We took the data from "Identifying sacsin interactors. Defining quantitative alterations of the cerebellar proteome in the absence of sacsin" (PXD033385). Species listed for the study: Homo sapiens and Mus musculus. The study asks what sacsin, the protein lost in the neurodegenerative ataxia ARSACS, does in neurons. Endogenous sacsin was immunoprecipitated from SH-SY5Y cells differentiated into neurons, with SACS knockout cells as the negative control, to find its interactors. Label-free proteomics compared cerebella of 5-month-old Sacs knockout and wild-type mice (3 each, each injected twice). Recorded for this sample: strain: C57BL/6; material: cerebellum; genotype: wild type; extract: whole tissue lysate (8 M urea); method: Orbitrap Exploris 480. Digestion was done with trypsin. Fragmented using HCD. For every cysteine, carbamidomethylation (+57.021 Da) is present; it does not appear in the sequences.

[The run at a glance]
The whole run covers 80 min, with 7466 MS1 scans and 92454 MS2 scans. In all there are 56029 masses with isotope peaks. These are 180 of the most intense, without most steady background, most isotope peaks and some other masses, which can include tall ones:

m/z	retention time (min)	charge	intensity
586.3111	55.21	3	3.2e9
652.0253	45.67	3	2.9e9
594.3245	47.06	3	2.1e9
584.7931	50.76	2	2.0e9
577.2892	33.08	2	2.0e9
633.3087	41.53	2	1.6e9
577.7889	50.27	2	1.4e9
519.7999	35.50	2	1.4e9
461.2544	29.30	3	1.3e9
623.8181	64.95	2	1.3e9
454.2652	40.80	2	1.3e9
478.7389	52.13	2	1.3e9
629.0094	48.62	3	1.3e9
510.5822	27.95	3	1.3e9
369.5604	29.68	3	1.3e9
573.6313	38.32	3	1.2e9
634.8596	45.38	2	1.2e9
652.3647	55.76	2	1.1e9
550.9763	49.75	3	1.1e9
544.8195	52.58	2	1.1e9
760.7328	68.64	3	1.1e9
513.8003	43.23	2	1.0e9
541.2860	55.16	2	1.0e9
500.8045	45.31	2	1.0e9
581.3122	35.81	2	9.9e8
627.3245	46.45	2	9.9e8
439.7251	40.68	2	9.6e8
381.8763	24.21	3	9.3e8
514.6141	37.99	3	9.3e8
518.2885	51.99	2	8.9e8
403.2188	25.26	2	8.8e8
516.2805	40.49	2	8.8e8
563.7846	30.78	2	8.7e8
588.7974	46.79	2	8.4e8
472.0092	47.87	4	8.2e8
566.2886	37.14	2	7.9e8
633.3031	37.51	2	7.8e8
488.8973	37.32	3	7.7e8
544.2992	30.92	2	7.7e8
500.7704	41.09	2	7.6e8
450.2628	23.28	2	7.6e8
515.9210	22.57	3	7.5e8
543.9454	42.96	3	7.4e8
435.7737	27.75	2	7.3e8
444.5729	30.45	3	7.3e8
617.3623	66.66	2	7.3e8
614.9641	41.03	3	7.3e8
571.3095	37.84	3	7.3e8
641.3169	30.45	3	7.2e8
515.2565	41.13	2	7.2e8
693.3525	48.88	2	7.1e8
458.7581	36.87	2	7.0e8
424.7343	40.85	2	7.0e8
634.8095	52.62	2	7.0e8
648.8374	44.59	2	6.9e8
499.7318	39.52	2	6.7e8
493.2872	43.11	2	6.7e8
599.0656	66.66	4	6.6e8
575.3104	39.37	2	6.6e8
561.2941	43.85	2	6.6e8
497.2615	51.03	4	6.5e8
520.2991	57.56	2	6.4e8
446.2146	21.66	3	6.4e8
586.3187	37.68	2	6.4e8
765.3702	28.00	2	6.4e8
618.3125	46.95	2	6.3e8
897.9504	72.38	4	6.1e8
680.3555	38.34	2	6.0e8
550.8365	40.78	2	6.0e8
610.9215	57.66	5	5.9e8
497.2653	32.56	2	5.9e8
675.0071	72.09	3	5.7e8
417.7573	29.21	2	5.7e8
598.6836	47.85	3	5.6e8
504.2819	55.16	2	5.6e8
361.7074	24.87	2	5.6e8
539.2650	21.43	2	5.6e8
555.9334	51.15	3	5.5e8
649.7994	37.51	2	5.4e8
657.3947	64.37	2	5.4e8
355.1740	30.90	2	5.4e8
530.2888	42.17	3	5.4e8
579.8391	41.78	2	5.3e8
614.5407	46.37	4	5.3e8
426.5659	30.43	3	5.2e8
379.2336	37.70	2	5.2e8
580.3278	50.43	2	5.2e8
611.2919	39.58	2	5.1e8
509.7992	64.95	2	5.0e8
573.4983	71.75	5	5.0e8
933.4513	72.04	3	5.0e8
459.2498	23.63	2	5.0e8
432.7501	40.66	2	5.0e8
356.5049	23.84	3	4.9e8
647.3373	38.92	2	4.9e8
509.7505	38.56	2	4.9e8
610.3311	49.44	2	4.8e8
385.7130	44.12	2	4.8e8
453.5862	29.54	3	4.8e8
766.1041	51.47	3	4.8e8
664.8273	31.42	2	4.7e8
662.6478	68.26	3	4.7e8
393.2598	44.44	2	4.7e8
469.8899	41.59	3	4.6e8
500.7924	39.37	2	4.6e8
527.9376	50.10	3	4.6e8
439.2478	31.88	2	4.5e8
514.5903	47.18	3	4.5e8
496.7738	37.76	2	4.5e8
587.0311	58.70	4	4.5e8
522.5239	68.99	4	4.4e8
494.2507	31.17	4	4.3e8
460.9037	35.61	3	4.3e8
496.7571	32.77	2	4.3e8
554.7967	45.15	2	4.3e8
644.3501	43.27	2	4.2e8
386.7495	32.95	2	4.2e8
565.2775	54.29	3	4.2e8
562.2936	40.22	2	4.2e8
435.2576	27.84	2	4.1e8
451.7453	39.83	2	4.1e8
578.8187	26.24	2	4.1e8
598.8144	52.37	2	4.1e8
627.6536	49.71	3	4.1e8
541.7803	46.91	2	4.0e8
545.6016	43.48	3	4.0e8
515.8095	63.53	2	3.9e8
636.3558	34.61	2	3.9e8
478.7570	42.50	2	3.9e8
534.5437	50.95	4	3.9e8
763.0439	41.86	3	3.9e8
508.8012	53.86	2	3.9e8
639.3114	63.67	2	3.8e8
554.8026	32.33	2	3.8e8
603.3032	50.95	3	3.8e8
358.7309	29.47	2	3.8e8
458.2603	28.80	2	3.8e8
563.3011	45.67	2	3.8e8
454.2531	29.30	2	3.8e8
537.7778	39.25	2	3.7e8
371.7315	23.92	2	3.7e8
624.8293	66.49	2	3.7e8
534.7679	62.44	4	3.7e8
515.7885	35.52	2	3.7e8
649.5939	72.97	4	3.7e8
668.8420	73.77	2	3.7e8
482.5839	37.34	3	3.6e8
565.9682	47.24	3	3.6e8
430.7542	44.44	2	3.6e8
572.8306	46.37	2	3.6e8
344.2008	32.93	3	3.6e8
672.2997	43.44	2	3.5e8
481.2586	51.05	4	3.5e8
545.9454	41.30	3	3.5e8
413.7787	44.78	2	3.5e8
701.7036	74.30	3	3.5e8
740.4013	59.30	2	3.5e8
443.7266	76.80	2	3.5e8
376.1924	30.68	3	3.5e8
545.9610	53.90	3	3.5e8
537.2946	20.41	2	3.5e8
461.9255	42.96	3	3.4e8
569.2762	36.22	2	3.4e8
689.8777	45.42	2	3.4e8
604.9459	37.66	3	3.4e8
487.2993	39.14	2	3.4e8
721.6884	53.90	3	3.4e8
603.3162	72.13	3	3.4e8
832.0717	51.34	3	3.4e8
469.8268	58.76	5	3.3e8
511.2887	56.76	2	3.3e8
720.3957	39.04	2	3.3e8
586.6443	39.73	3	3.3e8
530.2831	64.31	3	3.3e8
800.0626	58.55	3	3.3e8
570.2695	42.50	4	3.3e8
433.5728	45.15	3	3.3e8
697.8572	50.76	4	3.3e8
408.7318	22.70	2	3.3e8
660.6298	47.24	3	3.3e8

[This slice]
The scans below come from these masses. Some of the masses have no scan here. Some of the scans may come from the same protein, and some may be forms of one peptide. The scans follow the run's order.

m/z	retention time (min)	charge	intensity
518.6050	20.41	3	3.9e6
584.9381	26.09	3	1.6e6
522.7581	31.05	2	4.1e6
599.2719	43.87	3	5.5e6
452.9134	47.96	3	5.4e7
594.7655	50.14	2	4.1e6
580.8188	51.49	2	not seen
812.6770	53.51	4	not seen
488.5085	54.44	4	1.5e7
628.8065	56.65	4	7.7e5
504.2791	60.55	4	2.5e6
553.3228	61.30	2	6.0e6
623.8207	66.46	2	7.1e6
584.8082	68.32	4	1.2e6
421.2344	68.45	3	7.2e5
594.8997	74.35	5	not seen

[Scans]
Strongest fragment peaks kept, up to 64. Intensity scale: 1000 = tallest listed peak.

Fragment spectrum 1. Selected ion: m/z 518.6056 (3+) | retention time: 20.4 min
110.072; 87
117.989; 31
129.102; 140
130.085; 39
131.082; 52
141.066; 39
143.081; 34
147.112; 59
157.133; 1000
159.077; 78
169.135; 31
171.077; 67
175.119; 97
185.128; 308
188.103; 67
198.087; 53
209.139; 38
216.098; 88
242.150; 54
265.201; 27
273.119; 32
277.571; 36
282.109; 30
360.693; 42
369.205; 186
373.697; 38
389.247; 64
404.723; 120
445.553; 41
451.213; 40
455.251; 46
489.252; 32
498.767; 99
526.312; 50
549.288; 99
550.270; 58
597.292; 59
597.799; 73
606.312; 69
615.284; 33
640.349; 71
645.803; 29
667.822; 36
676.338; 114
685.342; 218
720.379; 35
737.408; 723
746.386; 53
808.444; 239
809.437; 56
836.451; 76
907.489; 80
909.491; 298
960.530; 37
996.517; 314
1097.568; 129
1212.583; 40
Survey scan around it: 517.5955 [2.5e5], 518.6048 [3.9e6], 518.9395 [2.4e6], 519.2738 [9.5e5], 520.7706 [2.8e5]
ID: ALGTNTSTAPNHTLR, high, 99%
Source protein: E3 SUMO-protein ligase RanBP2 (Ranbp2, Q9ERU9)
Annotated peaks:
110.072 → imm. H
131.082 → internal GT-CO
141.066 → internal GT-H2O
157.133 → a2
159.077 → internal GT
175.119 → y1
185.128 → b2
188.103 → internal TN-CO
198.087 → internal TN-H2O
216.098 → internal TN
242.150 → b3
273.119 → internal GTN
360.693 → y6-NH3++
369.205 → y6++
389.247 → y3
404.723 → y7++
455.251 → y8++
498.767 → y9++
526.312 → y4
549.288 → y10++
597.799 → y11-NH3++
606.312 → y11++
640.349 → y5
676.338 → y13-H2O++
685.342 → y13++
720.379 → y6-NH3
737.408 → y6
808.444 → y7
909.491 → y8
996.517 → y9
1097.568 → y10

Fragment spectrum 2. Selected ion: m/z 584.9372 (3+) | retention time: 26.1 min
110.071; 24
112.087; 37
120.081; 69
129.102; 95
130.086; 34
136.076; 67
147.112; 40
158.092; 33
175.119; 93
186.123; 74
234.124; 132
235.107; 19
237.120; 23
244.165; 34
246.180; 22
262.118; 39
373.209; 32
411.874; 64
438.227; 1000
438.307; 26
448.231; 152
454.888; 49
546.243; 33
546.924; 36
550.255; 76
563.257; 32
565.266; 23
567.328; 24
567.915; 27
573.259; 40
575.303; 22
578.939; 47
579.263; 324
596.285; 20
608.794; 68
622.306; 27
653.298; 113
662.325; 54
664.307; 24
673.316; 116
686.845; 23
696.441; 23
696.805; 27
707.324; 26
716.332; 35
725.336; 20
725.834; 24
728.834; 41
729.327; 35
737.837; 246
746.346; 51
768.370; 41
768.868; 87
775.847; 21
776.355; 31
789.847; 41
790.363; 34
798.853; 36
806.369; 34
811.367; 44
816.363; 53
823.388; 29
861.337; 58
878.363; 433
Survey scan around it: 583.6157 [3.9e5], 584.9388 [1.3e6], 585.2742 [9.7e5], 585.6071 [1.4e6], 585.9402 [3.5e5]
ID: NFEESRDGRVDSWR, high, 99%
Source protein: DnaJ homolog subfamily C member 8 (Dnajc8, Q6NZB0)
Annotated peaks:
112.087 → imm. R-NH3
120.081 → imm. F
158.092 → y1-NH3
175.119 → y1
234.124 → a2
262.118 → b2
438.227 → y7++
448.231 → y3
454.888 → y11+++
546.243 → b9++
546.924 → y13+++
563.257 → y4
578.939 → precursor-H2O+++
579.263 → precursor-NH3+++
608.794 → y10-NH3++
653.298 → b11++
662.325 → y5
673.316 → y11-NH3++
696.805 → b12++
737.837 → y12-NH3++
746.346 → y12++
789.847 → b13++
811.367 → y13-NH3++
861.337 → b7-NH3
878.363 → b7

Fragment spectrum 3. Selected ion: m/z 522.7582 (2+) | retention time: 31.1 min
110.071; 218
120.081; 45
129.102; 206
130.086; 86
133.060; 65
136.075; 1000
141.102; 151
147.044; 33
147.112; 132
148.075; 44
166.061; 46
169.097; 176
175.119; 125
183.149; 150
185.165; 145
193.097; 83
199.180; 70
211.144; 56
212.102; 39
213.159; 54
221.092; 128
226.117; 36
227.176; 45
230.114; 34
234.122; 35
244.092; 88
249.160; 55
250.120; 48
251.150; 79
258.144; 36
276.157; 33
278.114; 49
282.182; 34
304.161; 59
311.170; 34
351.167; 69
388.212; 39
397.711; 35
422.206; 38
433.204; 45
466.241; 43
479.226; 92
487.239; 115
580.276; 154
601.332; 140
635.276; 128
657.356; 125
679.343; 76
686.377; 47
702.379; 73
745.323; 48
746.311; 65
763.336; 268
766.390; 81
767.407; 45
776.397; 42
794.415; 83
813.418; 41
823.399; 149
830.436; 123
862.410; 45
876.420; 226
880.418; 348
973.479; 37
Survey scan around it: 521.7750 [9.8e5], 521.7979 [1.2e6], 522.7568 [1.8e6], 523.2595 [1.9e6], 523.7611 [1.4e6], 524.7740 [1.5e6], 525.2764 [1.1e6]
ID: APIQW[Oxidation]EER, fairly high, 90%
Source protein: Isocitrate dehydrogenase [NAD] subunit alpha, mitochondrial (Idh3a, Q9D6R2)
Annotated peaks:
141.102 → a2
169.097 → b2
175.119 → y1
282.182 → b3
304.161 → y2
433.204 → y3
487.239 → y7++
635.276 → y4
745.323 → y5-H2O
746.311 → y5-NH3
763.336 → y5
876.420 → y6
973.479 → y7

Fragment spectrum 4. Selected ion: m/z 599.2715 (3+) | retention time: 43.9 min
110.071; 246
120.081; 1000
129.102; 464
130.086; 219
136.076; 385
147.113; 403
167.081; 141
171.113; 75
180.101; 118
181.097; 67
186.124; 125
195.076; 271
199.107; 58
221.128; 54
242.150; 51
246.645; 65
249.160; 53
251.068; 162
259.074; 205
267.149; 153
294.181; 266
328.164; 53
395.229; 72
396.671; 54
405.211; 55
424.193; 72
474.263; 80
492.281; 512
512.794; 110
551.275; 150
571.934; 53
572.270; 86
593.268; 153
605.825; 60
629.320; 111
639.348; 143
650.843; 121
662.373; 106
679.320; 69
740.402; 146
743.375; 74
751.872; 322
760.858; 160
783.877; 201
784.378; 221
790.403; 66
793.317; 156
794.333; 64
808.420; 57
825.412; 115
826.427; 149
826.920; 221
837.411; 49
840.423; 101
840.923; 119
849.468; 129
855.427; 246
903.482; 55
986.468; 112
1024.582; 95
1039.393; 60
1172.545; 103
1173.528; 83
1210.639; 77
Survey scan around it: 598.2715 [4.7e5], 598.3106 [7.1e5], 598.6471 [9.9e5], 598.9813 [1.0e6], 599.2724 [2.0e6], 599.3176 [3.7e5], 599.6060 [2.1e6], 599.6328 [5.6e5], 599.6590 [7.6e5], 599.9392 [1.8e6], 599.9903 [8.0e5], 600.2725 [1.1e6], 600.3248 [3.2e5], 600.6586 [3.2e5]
ID: QM[Oxidation]YGKGEMDTFPTFK, high, 99%
Source protein: ATP synthase peripheral stalk subunit F6, mitochondrial (Atp5pf, P97450)
Annotated peaks:
120.081 → imm. F
129.102 → y1-H2O
130.086 → y1-NH3
136.076 → imm. Y
147.113 → y1
171.113 → internal PT-CO
181.097 → internal PT-H2O
186.124 → internal GK
199.107 → internal PT
246.645 → y4++
259.074 → b2-NH3
294.181 → y2
395.229 → y3
396.671 → b7-H2O++
474.263 → y4-H2O
492.281 → y4
593.268 → precursor-H2O+++
639.348 → y5
679.320 → y12++
740.402 → y6
760.858 → y13++
793.317 → b7-NH3
837.411 → y7-H2O
855.427 → y7
986.468 → y8
1039.393 → b9-NH3
1172.545 → y10

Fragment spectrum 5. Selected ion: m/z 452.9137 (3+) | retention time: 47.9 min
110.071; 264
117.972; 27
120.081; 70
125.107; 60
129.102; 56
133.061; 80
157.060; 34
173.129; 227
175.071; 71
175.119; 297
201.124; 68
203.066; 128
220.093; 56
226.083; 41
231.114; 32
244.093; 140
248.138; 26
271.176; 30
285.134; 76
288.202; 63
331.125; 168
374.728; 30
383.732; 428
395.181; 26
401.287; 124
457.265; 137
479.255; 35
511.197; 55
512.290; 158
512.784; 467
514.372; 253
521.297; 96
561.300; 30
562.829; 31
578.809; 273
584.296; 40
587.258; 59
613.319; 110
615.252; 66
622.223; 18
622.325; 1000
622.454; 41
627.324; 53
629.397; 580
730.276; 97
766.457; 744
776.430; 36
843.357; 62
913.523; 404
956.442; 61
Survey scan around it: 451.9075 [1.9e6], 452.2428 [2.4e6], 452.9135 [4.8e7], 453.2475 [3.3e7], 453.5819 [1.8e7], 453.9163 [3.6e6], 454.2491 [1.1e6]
ID: LSDQFHDILIR, high, 99%
Source protein: Programmed cell death protein 6 (Pdcd6, P12815)
Annotated peaks:
110.071 → imm. H
120.081 → imm. F
173.129 → a2
175.071 → internal SD-CO
175.119 → y1
201.124 → b2
203.066 → internal SD
244.093 → internal DQ
271.176 → y2-NH3
285.134 → internal FH
288.202 → y2
331.125 → internal SDQ
374.728 → y6-H2O++
383.732 → y6++
401.287 → y3
457.265 → y7++
512.290 → y8-H2O++
512.784 → y8-NH3++
514.372 → y4
521.297 → y8++
578.809 → y9++
613.319 → y10-H2O++
622.325 → y10++
629.397 → y5
766.457 → y6
843.357 → b7
913.523 → y7
956.442 → b8

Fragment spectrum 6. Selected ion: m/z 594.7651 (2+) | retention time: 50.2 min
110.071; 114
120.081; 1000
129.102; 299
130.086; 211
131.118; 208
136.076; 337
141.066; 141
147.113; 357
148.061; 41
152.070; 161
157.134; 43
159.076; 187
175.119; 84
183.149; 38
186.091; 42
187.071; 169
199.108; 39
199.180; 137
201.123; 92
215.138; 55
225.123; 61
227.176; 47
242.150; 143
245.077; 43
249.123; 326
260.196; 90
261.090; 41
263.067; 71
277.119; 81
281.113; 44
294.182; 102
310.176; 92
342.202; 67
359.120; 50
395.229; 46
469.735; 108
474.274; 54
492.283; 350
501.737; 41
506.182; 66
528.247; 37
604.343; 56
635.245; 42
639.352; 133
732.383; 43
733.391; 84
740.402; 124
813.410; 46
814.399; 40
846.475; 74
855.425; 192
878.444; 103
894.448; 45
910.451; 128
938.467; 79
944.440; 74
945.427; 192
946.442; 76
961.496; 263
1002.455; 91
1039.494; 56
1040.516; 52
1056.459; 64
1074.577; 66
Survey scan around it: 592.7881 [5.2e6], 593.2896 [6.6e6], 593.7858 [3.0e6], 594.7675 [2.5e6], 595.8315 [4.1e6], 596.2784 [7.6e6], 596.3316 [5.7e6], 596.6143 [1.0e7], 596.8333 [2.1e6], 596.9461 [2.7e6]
Against scan 4, this peptide measures about 607.28 Da lighter. The peaks in common include that scan's y1, y2, y3, y4, y5, y6 and y7.
ID: GEM[Oxidation]DTFPTFK, high, 99%
Source protein: ATP synthase peripheral stalk subunit F6, mitochondrial (Atp5pf, P97450)
Annotated peaks:
120.081 → imm. F
129.102 → y1-H2O
130.086 → y1-NH3
147.113 → y1
159.076 → a2
187.071 → b2
294.182 → y2
395.229 → y3
469.735 → y8-CH4SO++
474.274 → y4-H2O
492.283 → y4
501.737 → y8++
639.352 → y5
740.402 → y6
855.425 → y7
938.467 → y8-CH4SO
1002.455 → y8

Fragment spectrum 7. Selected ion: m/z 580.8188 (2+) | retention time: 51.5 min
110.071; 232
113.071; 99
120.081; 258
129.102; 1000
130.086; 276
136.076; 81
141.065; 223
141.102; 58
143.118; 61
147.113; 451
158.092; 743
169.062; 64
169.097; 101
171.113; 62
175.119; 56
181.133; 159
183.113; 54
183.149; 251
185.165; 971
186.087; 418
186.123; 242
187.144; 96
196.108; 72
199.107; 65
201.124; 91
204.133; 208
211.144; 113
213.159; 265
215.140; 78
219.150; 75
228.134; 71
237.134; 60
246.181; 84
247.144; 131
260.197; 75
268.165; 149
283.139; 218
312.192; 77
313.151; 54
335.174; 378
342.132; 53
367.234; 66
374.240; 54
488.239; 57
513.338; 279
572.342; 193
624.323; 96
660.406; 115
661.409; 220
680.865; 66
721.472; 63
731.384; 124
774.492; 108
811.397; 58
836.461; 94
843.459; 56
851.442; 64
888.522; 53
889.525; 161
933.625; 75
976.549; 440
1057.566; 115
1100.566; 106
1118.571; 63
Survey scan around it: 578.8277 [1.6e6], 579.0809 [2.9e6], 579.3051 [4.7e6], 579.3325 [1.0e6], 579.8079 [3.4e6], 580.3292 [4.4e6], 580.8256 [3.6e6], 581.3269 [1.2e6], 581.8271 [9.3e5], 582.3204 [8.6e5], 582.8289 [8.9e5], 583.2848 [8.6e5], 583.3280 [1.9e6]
ID: NASDLFPAVVK, high, 99%
Source protein: AP-3 complex subunit beta-2 (Ap3b2, Q9JME5)
Annotated peaks:
120.081 → imm. F
129.102 → y1-H2O
130.086 → y1-NH3
147.113 → y1
158.092 → a2
169.062 → b2-NH3
186.087 → b2
246.181 → y2
268.165 → internal PAV
367.234 → internal PAVV
513.338 → y5
660.406 → y6
888.522 → y8

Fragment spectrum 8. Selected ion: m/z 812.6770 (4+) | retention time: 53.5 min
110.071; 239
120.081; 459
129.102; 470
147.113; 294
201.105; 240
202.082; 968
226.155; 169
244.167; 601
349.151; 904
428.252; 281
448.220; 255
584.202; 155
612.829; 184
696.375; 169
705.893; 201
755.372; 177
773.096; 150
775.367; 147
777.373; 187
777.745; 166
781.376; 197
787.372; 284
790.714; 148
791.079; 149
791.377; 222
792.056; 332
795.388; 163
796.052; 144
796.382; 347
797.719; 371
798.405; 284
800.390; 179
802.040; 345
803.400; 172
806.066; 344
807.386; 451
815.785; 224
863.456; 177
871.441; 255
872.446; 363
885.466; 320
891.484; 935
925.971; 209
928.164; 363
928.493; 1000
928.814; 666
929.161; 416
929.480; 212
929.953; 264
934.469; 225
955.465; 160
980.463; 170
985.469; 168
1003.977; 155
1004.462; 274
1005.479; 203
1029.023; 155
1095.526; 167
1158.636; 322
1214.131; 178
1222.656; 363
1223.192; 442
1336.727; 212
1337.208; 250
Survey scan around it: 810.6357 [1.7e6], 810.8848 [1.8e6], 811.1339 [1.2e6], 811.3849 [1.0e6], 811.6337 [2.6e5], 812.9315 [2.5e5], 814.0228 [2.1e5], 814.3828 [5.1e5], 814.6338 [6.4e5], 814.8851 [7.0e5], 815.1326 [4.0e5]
ID: SNFVQPMQGEVIR[Dimethyl]PPLTTPAHTTQPTPFK, very low, 30%; alternatively anything else, medium, 70%
Source protein: E3 SUMO-protein ligase RanBP2 (Ranbp2, Q9ERU9), if the peptide is right
Annotated peaks:
110.071 → imm. H
120.081 → imm. F
129.102 → y1-H2O
147.113 → y1
202.082 → b2
349.151 → b3
448.220 → b4
612.829 → y11++
891.484 → y24+++
1158.636 → y21++
1214.131 → y22-NH3++
1222.656 → y22++
1336.727 → y24++

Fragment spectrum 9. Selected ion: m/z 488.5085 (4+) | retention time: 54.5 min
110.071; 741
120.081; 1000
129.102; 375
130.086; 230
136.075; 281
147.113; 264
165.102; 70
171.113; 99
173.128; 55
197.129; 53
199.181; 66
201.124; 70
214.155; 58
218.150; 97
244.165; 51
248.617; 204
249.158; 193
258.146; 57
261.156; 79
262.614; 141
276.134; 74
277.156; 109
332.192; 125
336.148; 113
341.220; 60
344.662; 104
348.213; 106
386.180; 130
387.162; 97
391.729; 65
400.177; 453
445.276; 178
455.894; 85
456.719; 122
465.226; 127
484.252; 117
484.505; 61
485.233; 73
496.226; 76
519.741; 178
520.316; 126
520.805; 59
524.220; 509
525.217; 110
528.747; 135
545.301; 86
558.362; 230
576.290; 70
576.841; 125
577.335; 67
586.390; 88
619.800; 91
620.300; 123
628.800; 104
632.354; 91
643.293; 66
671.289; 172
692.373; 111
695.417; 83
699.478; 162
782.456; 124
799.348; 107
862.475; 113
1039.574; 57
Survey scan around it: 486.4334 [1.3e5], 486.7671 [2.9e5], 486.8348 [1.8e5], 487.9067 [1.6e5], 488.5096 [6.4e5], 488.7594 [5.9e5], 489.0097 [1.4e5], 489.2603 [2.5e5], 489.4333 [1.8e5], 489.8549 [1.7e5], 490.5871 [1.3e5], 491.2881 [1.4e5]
ID: DRDHFQLGSLSHLLNAK, high, 99%
Source protein: AP-3 complex subunit beta-2 (Ap3b2, Q9JME5)
Annotated peaks:
110.071 → imm. H
120.081 → imm. F
129.102 → y1-H2O
130.086 → y1-NH3
147.113 → y1
171.113 → internal LG
201.124 → y2-NH3
218.150 → y2
258.146 → internal LGS
262.614 → b4++
276.134 → internal FQ
332.192 → y3
336.148 → b5++
341.220 → internal LLN
348.213 → y6++
387.162 → b3
391.729 → y7++
400.177 → b6++
445.276 → y4
456.719 → b7++
465.226 → b12+++
484.252 → precursor-NH3++++
484.505 → precursor-NH3++++ 13C
485.233 → b8++
496.226 → a4
519.741 → b9-H2O++
524.220 → b4
528.747 → b9++
558.362 → y5
576.841 → y11++
619.800 → b11-H2O++
620.300 → b11-H2O++ 13C
628.800 → b11++
632.354 → y12-NH3++
643.293 → a5
671.289 → b5
695.417 → y6
782.456 → y7
799.348 → b6

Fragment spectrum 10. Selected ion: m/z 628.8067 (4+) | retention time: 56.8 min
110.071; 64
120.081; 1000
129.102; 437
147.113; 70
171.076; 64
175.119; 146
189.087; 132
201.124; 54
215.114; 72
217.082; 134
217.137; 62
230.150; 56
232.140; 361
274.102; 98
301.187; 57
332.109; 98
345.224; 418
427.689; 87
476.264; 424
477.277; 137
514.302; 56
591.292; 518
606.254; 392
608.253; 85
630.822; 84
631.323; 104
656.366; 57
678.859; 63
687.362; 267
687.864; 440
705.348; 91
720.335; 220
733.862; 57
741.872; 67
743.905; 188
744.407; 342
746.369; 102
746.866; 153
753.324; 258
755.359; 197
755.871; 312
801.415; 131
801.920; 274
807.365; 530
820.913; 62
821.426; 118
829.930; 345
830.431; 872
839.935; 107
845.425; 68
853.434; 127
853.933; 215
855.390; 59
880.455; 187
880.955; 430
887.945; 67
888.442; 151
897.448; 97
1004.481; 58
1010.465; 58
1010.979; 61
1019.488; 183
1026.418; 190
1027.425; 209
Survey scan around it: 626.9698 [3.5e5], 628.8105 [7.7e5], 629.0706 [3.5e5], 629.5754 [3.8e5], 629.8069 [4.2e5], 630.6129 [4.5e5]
ID: KTSCEFTGDILRTPVSEDMLGR, high, 99%
Source protein: V-type proton ATPase subunit B, brain isoform (Atp6v1b2, P62814)
Annotated peaks:
120.081 → imm. F
171.076 → internal TS-H2O
175.119 → y1
189.087 → internal TS
215.114 → y2-NH3
217.082 → internal SE
230.150 → b2
232.140 → y2
274.102 → internal TGD
332.109 → internal SED
345.224 → y3
427.689 → b7++
476.264 → y4
591.292 → y5
606.254 → b5
630.822 → y11++
631.323 → y11++ 13C
687.362 → y12++
687.864 → y12++ 13C
720.335 → y6
743.905 → y13++
746.369 → b13-H2O++
746.866 → b13-H2O++ 13C
753.324 → b6
801.415 → y14++
807.365 → y7
829.930 → y15++
853.434 → b15++
853.933 → b15++ 13C
880.455 → y16++
887.945 → b16-H2O++
888.442 → b16-NH3++
1010.465 → b18-NH3++
1026.418 → b9
1027.425 → b9 13C

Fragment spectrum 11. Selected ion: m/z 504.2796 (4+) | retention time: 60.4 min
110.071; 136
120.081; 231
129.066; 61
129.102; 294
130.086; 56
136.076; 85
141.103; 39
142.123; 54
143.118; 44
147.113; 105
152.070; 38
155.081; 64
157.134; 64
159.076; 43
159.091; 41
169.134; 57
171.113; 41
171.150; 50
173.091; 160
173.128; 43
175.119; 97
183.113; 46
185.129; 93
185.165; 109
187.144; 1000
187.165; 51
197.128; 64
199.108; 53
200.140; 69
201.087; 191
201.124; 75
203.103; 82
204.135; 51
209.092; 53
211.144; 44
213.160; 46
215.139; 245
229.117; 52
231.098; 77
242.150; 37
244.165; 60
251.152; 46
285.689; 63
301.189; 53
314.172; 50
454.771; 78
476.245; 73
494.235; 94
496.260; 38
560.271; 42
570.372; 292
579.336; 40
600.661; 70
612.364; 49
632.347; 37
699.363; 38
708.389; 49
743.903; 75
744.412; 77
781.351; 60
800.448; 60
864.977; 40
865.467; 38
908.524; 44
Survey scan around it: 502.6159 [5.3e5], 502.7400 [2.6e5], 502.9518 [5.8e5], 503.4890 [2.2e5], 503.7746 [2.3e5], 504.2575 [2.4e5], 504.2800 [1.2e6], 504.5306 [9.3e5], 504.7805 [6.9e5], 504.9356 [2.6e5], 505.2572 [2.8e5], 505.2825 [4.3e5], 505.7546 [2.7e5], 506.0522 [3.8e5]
ID: TLAEIAKVELDNM[Oxidation]PLRGK, fairly high, 90%
Source protein: Non-POU domain-containing octamer-binding protein (Nono, Q99K48)
Annotated peaks:
129.102 → y1-H2O
130.086 → y1-NH3
147.113 → y1
187.144 → a2
197.128 → b2-H2O
204.135 → y2
215.139 → b2
285.689 → y5++
314.172 → internal LAE
570.372 → y5
600.661 → y16+++
708.389 → y12++
743.903 → y13++
800.448 → y14++
864.977 → y15++

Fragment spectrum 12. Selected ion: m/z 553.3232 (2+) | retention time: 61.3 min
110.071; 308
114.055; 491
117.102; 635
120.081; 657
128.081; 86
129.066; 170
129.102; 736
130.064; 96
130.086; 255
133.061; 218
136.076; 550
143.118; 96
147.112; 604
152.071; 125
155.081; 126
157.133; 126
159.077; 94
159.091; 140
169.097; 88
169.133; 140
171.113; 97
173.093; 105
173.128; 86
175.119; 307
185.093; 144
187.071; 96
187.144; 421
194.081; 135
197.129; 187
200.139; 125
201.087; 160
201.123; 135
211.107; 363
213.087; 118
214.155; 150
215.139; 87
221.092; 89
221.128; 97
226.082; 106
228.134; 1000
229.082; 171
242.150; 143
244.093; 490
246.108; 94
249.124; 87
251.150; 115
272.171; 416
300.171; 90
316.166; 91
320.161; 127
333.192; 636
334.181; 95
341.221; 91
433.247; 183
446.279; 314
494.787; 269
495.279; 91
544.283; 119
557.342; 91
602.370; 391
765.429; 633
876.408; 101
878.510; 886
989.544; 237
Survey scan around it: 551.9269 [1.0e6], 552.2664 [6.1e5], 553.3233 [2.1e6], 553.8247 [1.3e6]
ID: VQLYGVLWK, high, 99%
Source protein: Pleckstrin homology domain-containing family D member 1 (Plekhd1, B2RPU2)
Annotated peaks:
129.102 → y1-H2O
130.086 → y1-NH3
136.076 → imm. Y
147.112 → y1
159.091 → imm. W
200.139 → a2
211.107 → b2-NH3
214.155 → internal QL-CO
221.092 → internal YG
228.134 → b2
242.150 → internal QL
300.171 → internal LW
316.166 → y2-NH3
320.161 → internal YGV
333.192 → y2
341.221 → b3
433.247 → internal LYGV
446.279 → y3
495.279 → y8-NH3++
544.283 → b5-NH3
602.370 → y5
765.429 → y6
878.510 → y7
989.544 → y8-NH3

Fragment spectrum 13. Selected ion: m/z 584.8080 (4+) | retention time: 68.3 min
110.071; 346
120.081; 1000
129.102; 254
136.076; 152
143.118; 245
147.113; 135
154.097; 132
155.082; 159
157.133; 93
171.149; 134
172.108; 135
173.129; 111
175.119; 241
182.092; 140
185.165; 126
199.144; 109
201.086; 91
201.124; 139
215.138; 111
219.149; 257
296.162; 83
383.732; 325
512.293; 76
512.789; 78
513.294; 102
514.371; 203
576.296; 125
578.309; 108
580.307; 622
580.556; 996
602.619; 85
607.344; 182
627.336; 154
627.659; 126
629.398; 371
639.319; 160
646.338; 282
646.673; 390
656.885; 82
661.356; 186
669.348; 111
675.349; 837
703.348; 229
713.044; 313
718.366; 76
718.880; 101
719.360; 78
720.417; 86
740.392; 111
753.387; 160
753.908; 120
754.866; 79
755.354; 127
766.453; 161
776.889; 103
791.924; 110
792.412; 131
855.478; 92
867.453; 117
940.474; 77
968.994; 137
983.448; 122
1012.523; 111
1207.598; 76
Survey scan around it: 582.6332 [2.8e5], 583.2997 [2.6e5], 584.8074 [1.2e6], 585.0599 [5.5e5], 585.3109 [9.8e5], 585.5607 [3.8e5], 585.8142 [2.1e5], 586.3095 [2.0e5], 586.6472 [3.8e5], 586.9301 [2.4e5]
Relative to scan 5, this peptide measures about 979.48 Da heavier. The peaks in common include scan 5's y1, y4, y5, y6 and y6++.
ID: QALSGFGYRLSDQFHDILIR, fairly high, 90%
Source protein: Programmed cell death protein 6 (Pdcd6, P12815)
Annotated peaks:
110.071 → imm. H
120.081 → imm. F
136.076 → imm. Y
172.108 → a2
173.129 → internal LS-CO
175.119 → y1
182.092 → b2-H2O
201.124 → internal LS
296.162 → b3-NH3
383.732 → y6++
512.293 → y8-H2O++
514.371 → y4
578.309 → y14+++
580.307 → precursor-H2O++++
580.556 → precursor-NH3++++
627.336 → y15+++
629.398 → y5
639.319 → b12-H2O++
646.338 → y16+++
646.673 → y16+++ 13C
675.349 → y17+++
703.348 → b13-H2O++
713.044 → y18+++
766.453 → y6
1012.523 → y17++

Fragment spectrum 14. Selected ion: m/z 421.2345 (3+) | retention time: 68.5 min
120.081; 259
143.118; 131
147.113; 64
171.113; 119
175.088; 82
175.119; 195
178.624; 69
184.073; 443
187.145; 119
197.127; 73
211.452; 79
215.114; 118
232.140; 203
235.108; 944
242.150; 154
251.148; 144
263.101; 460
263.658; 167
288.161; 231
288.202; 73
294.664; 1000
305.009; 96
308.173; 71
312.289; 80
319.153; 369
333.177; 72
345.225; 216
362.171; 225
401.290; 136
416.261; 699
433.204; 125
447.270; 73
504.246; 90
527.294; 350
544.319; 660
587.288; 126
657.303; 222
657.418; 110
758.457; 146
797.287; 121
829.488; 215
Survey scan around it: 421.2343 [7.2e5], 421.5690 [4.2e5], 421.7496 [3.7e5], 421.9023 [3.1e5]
ID: DFVAATIQAIGR, high, 99%
Source protein: AP-3 complex subunit beta-2 (Ap3b2, Q9JME5)
Annotated peaks:
120.081 → imm. F
143.118 → internal VA-CO
171.113 → internal VA
175.119 → y1
215.114 → y2-NH3
232.140 → y2
235.108 → a2
242.150 → internal IQ
263.101 → b2
345.225 → y3
362.171 → b3
416.261 → y4
433.204 → b4
504.246 → b5
527.294 → y5-NH3
544.319 → y5
587.288 → b6-H2O
758.457 → y7
829.488 → y8

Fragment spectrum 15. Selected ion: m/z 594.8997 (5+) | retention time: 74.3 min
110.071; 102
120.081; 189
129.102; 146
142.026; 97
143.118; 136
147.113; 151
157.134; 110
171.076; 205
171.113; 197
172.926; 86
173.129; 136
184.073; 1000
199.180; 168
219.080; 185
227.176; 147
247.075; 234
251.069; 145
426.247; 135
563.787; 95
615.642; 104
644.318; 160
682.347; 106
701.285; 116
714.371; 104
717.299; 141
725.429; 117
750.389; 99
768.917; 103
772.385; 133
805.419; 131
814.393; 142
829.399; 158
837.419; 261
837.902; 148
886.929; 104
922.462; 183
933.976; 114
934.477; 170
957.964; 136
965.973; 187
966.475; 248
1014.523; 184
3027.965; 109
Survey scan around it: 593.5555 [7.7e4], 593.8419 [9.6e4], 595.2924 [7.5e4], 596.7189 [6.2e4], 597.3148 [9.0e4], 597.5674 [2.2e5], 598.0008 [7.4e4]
ID: DMANPTALLLSAVMM[Oxidation]LRHMGLFDHAAK, very low, 35%; alternatively DMANPTALLLSAVM[Oxidation]MLRHMGLFDHAAK, very low, 25%; alternatively DMANPTALLLSAVMMLRHM[Oxidation]GLFDHAAK, very low, 25%
Source protein: Isocitrate dehydrogenase [NAD] subunit alpha, mitochondrial (Idh3a, Q9D6R2)
Annotated peaks (top candidate):
110.071 → imm. H
120.081 → imm. F
129.102 → y1-H2O
147.113 → y1
219.080 → a2
247.075 → b2
426.247 → y4
563.787 → y10++
644.318 → y17+++
701.285 → b7
814.393 → b8
837.419 → y14++
886.929 → y15++
922.462 → y16++
933.976 → y17-CH4SO++
934.477 → y17-CH4SO++ 13C
965.973 → y17++
966.475 → y17++ 13C

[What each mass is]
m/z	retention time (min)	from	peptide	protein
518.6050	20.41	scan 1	ALGTNTSTAPNHTLR	Ranbp2
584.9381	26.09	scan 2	NFEESRDGRVDSWR	Dnajc8
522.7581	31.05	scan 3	APIQW[Oxidation]EER	Idh3a
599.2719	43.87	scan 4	QM[Oxidation]YGKGEMDTFPTFK	Atp5pf
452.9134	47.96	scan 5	LSDQFHDILIR	Pdcd6
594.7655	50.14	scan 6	GEM[Oxidation]DTFPTFK	Atp5pf
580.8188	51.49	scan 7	NASDLFPAVVK	Ap3b2
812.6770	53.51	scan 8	SNFVQPMQGEVIR[Dimethyl]PPLTTPAHTTQPTPFK (only a guess)	Ranbp2, if the peptide is right
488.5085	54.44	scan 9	DRDHFQLGSLSHLLNAK	Ap3b2
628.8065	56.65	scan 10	KTSCEFTGDILRTPVSEDMLGR	Atp6v1b2
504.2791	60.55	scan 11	TLAEIAKVELDNM[Oxidation]PLRGK	Nono
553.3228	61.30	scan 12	VQLYGVLWK	Plekhd1
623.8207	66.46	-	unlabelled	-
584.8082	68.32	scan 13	QALSGFGYRLSDQFHDILIR	Pdcd6
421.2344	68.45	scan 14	DFVAATIQAIGR	Ap3b2
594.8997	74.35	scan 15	DMANPTALLLSAVMM[Oxidation]LRHMGLFDHAAK (site uncertain)	Idh3a

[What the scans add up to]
- Scans 3 and 15: 2 peptides of Isocitrate dehydrogenase [NAD] subunit alpha, mitochondrial (Idh3a, Q9D6R2). These scans cover residues 59-66 and 300-326 of its 366 residues.
- Scans 4 and 6: 2 peptides of ATP synthase peripheral stalk subunit F6, mitochondrial (Atp5pf, P97450). These scans cover residues 80-94 of its 108 residues.
- Scans 5 and 13: 2 peptides of Programmed cell death protein 6 (Pdcd6, P12815). These scans cover residues 117-136 of its 191 residues.
- Scans 7, 9 and 14: 3 peptides of AP-3 complex subunit beta-2 (Ap3b2, Q9JME5). These scans cover residues 70-80, 424-435 and 618-634 of its 1082 residues.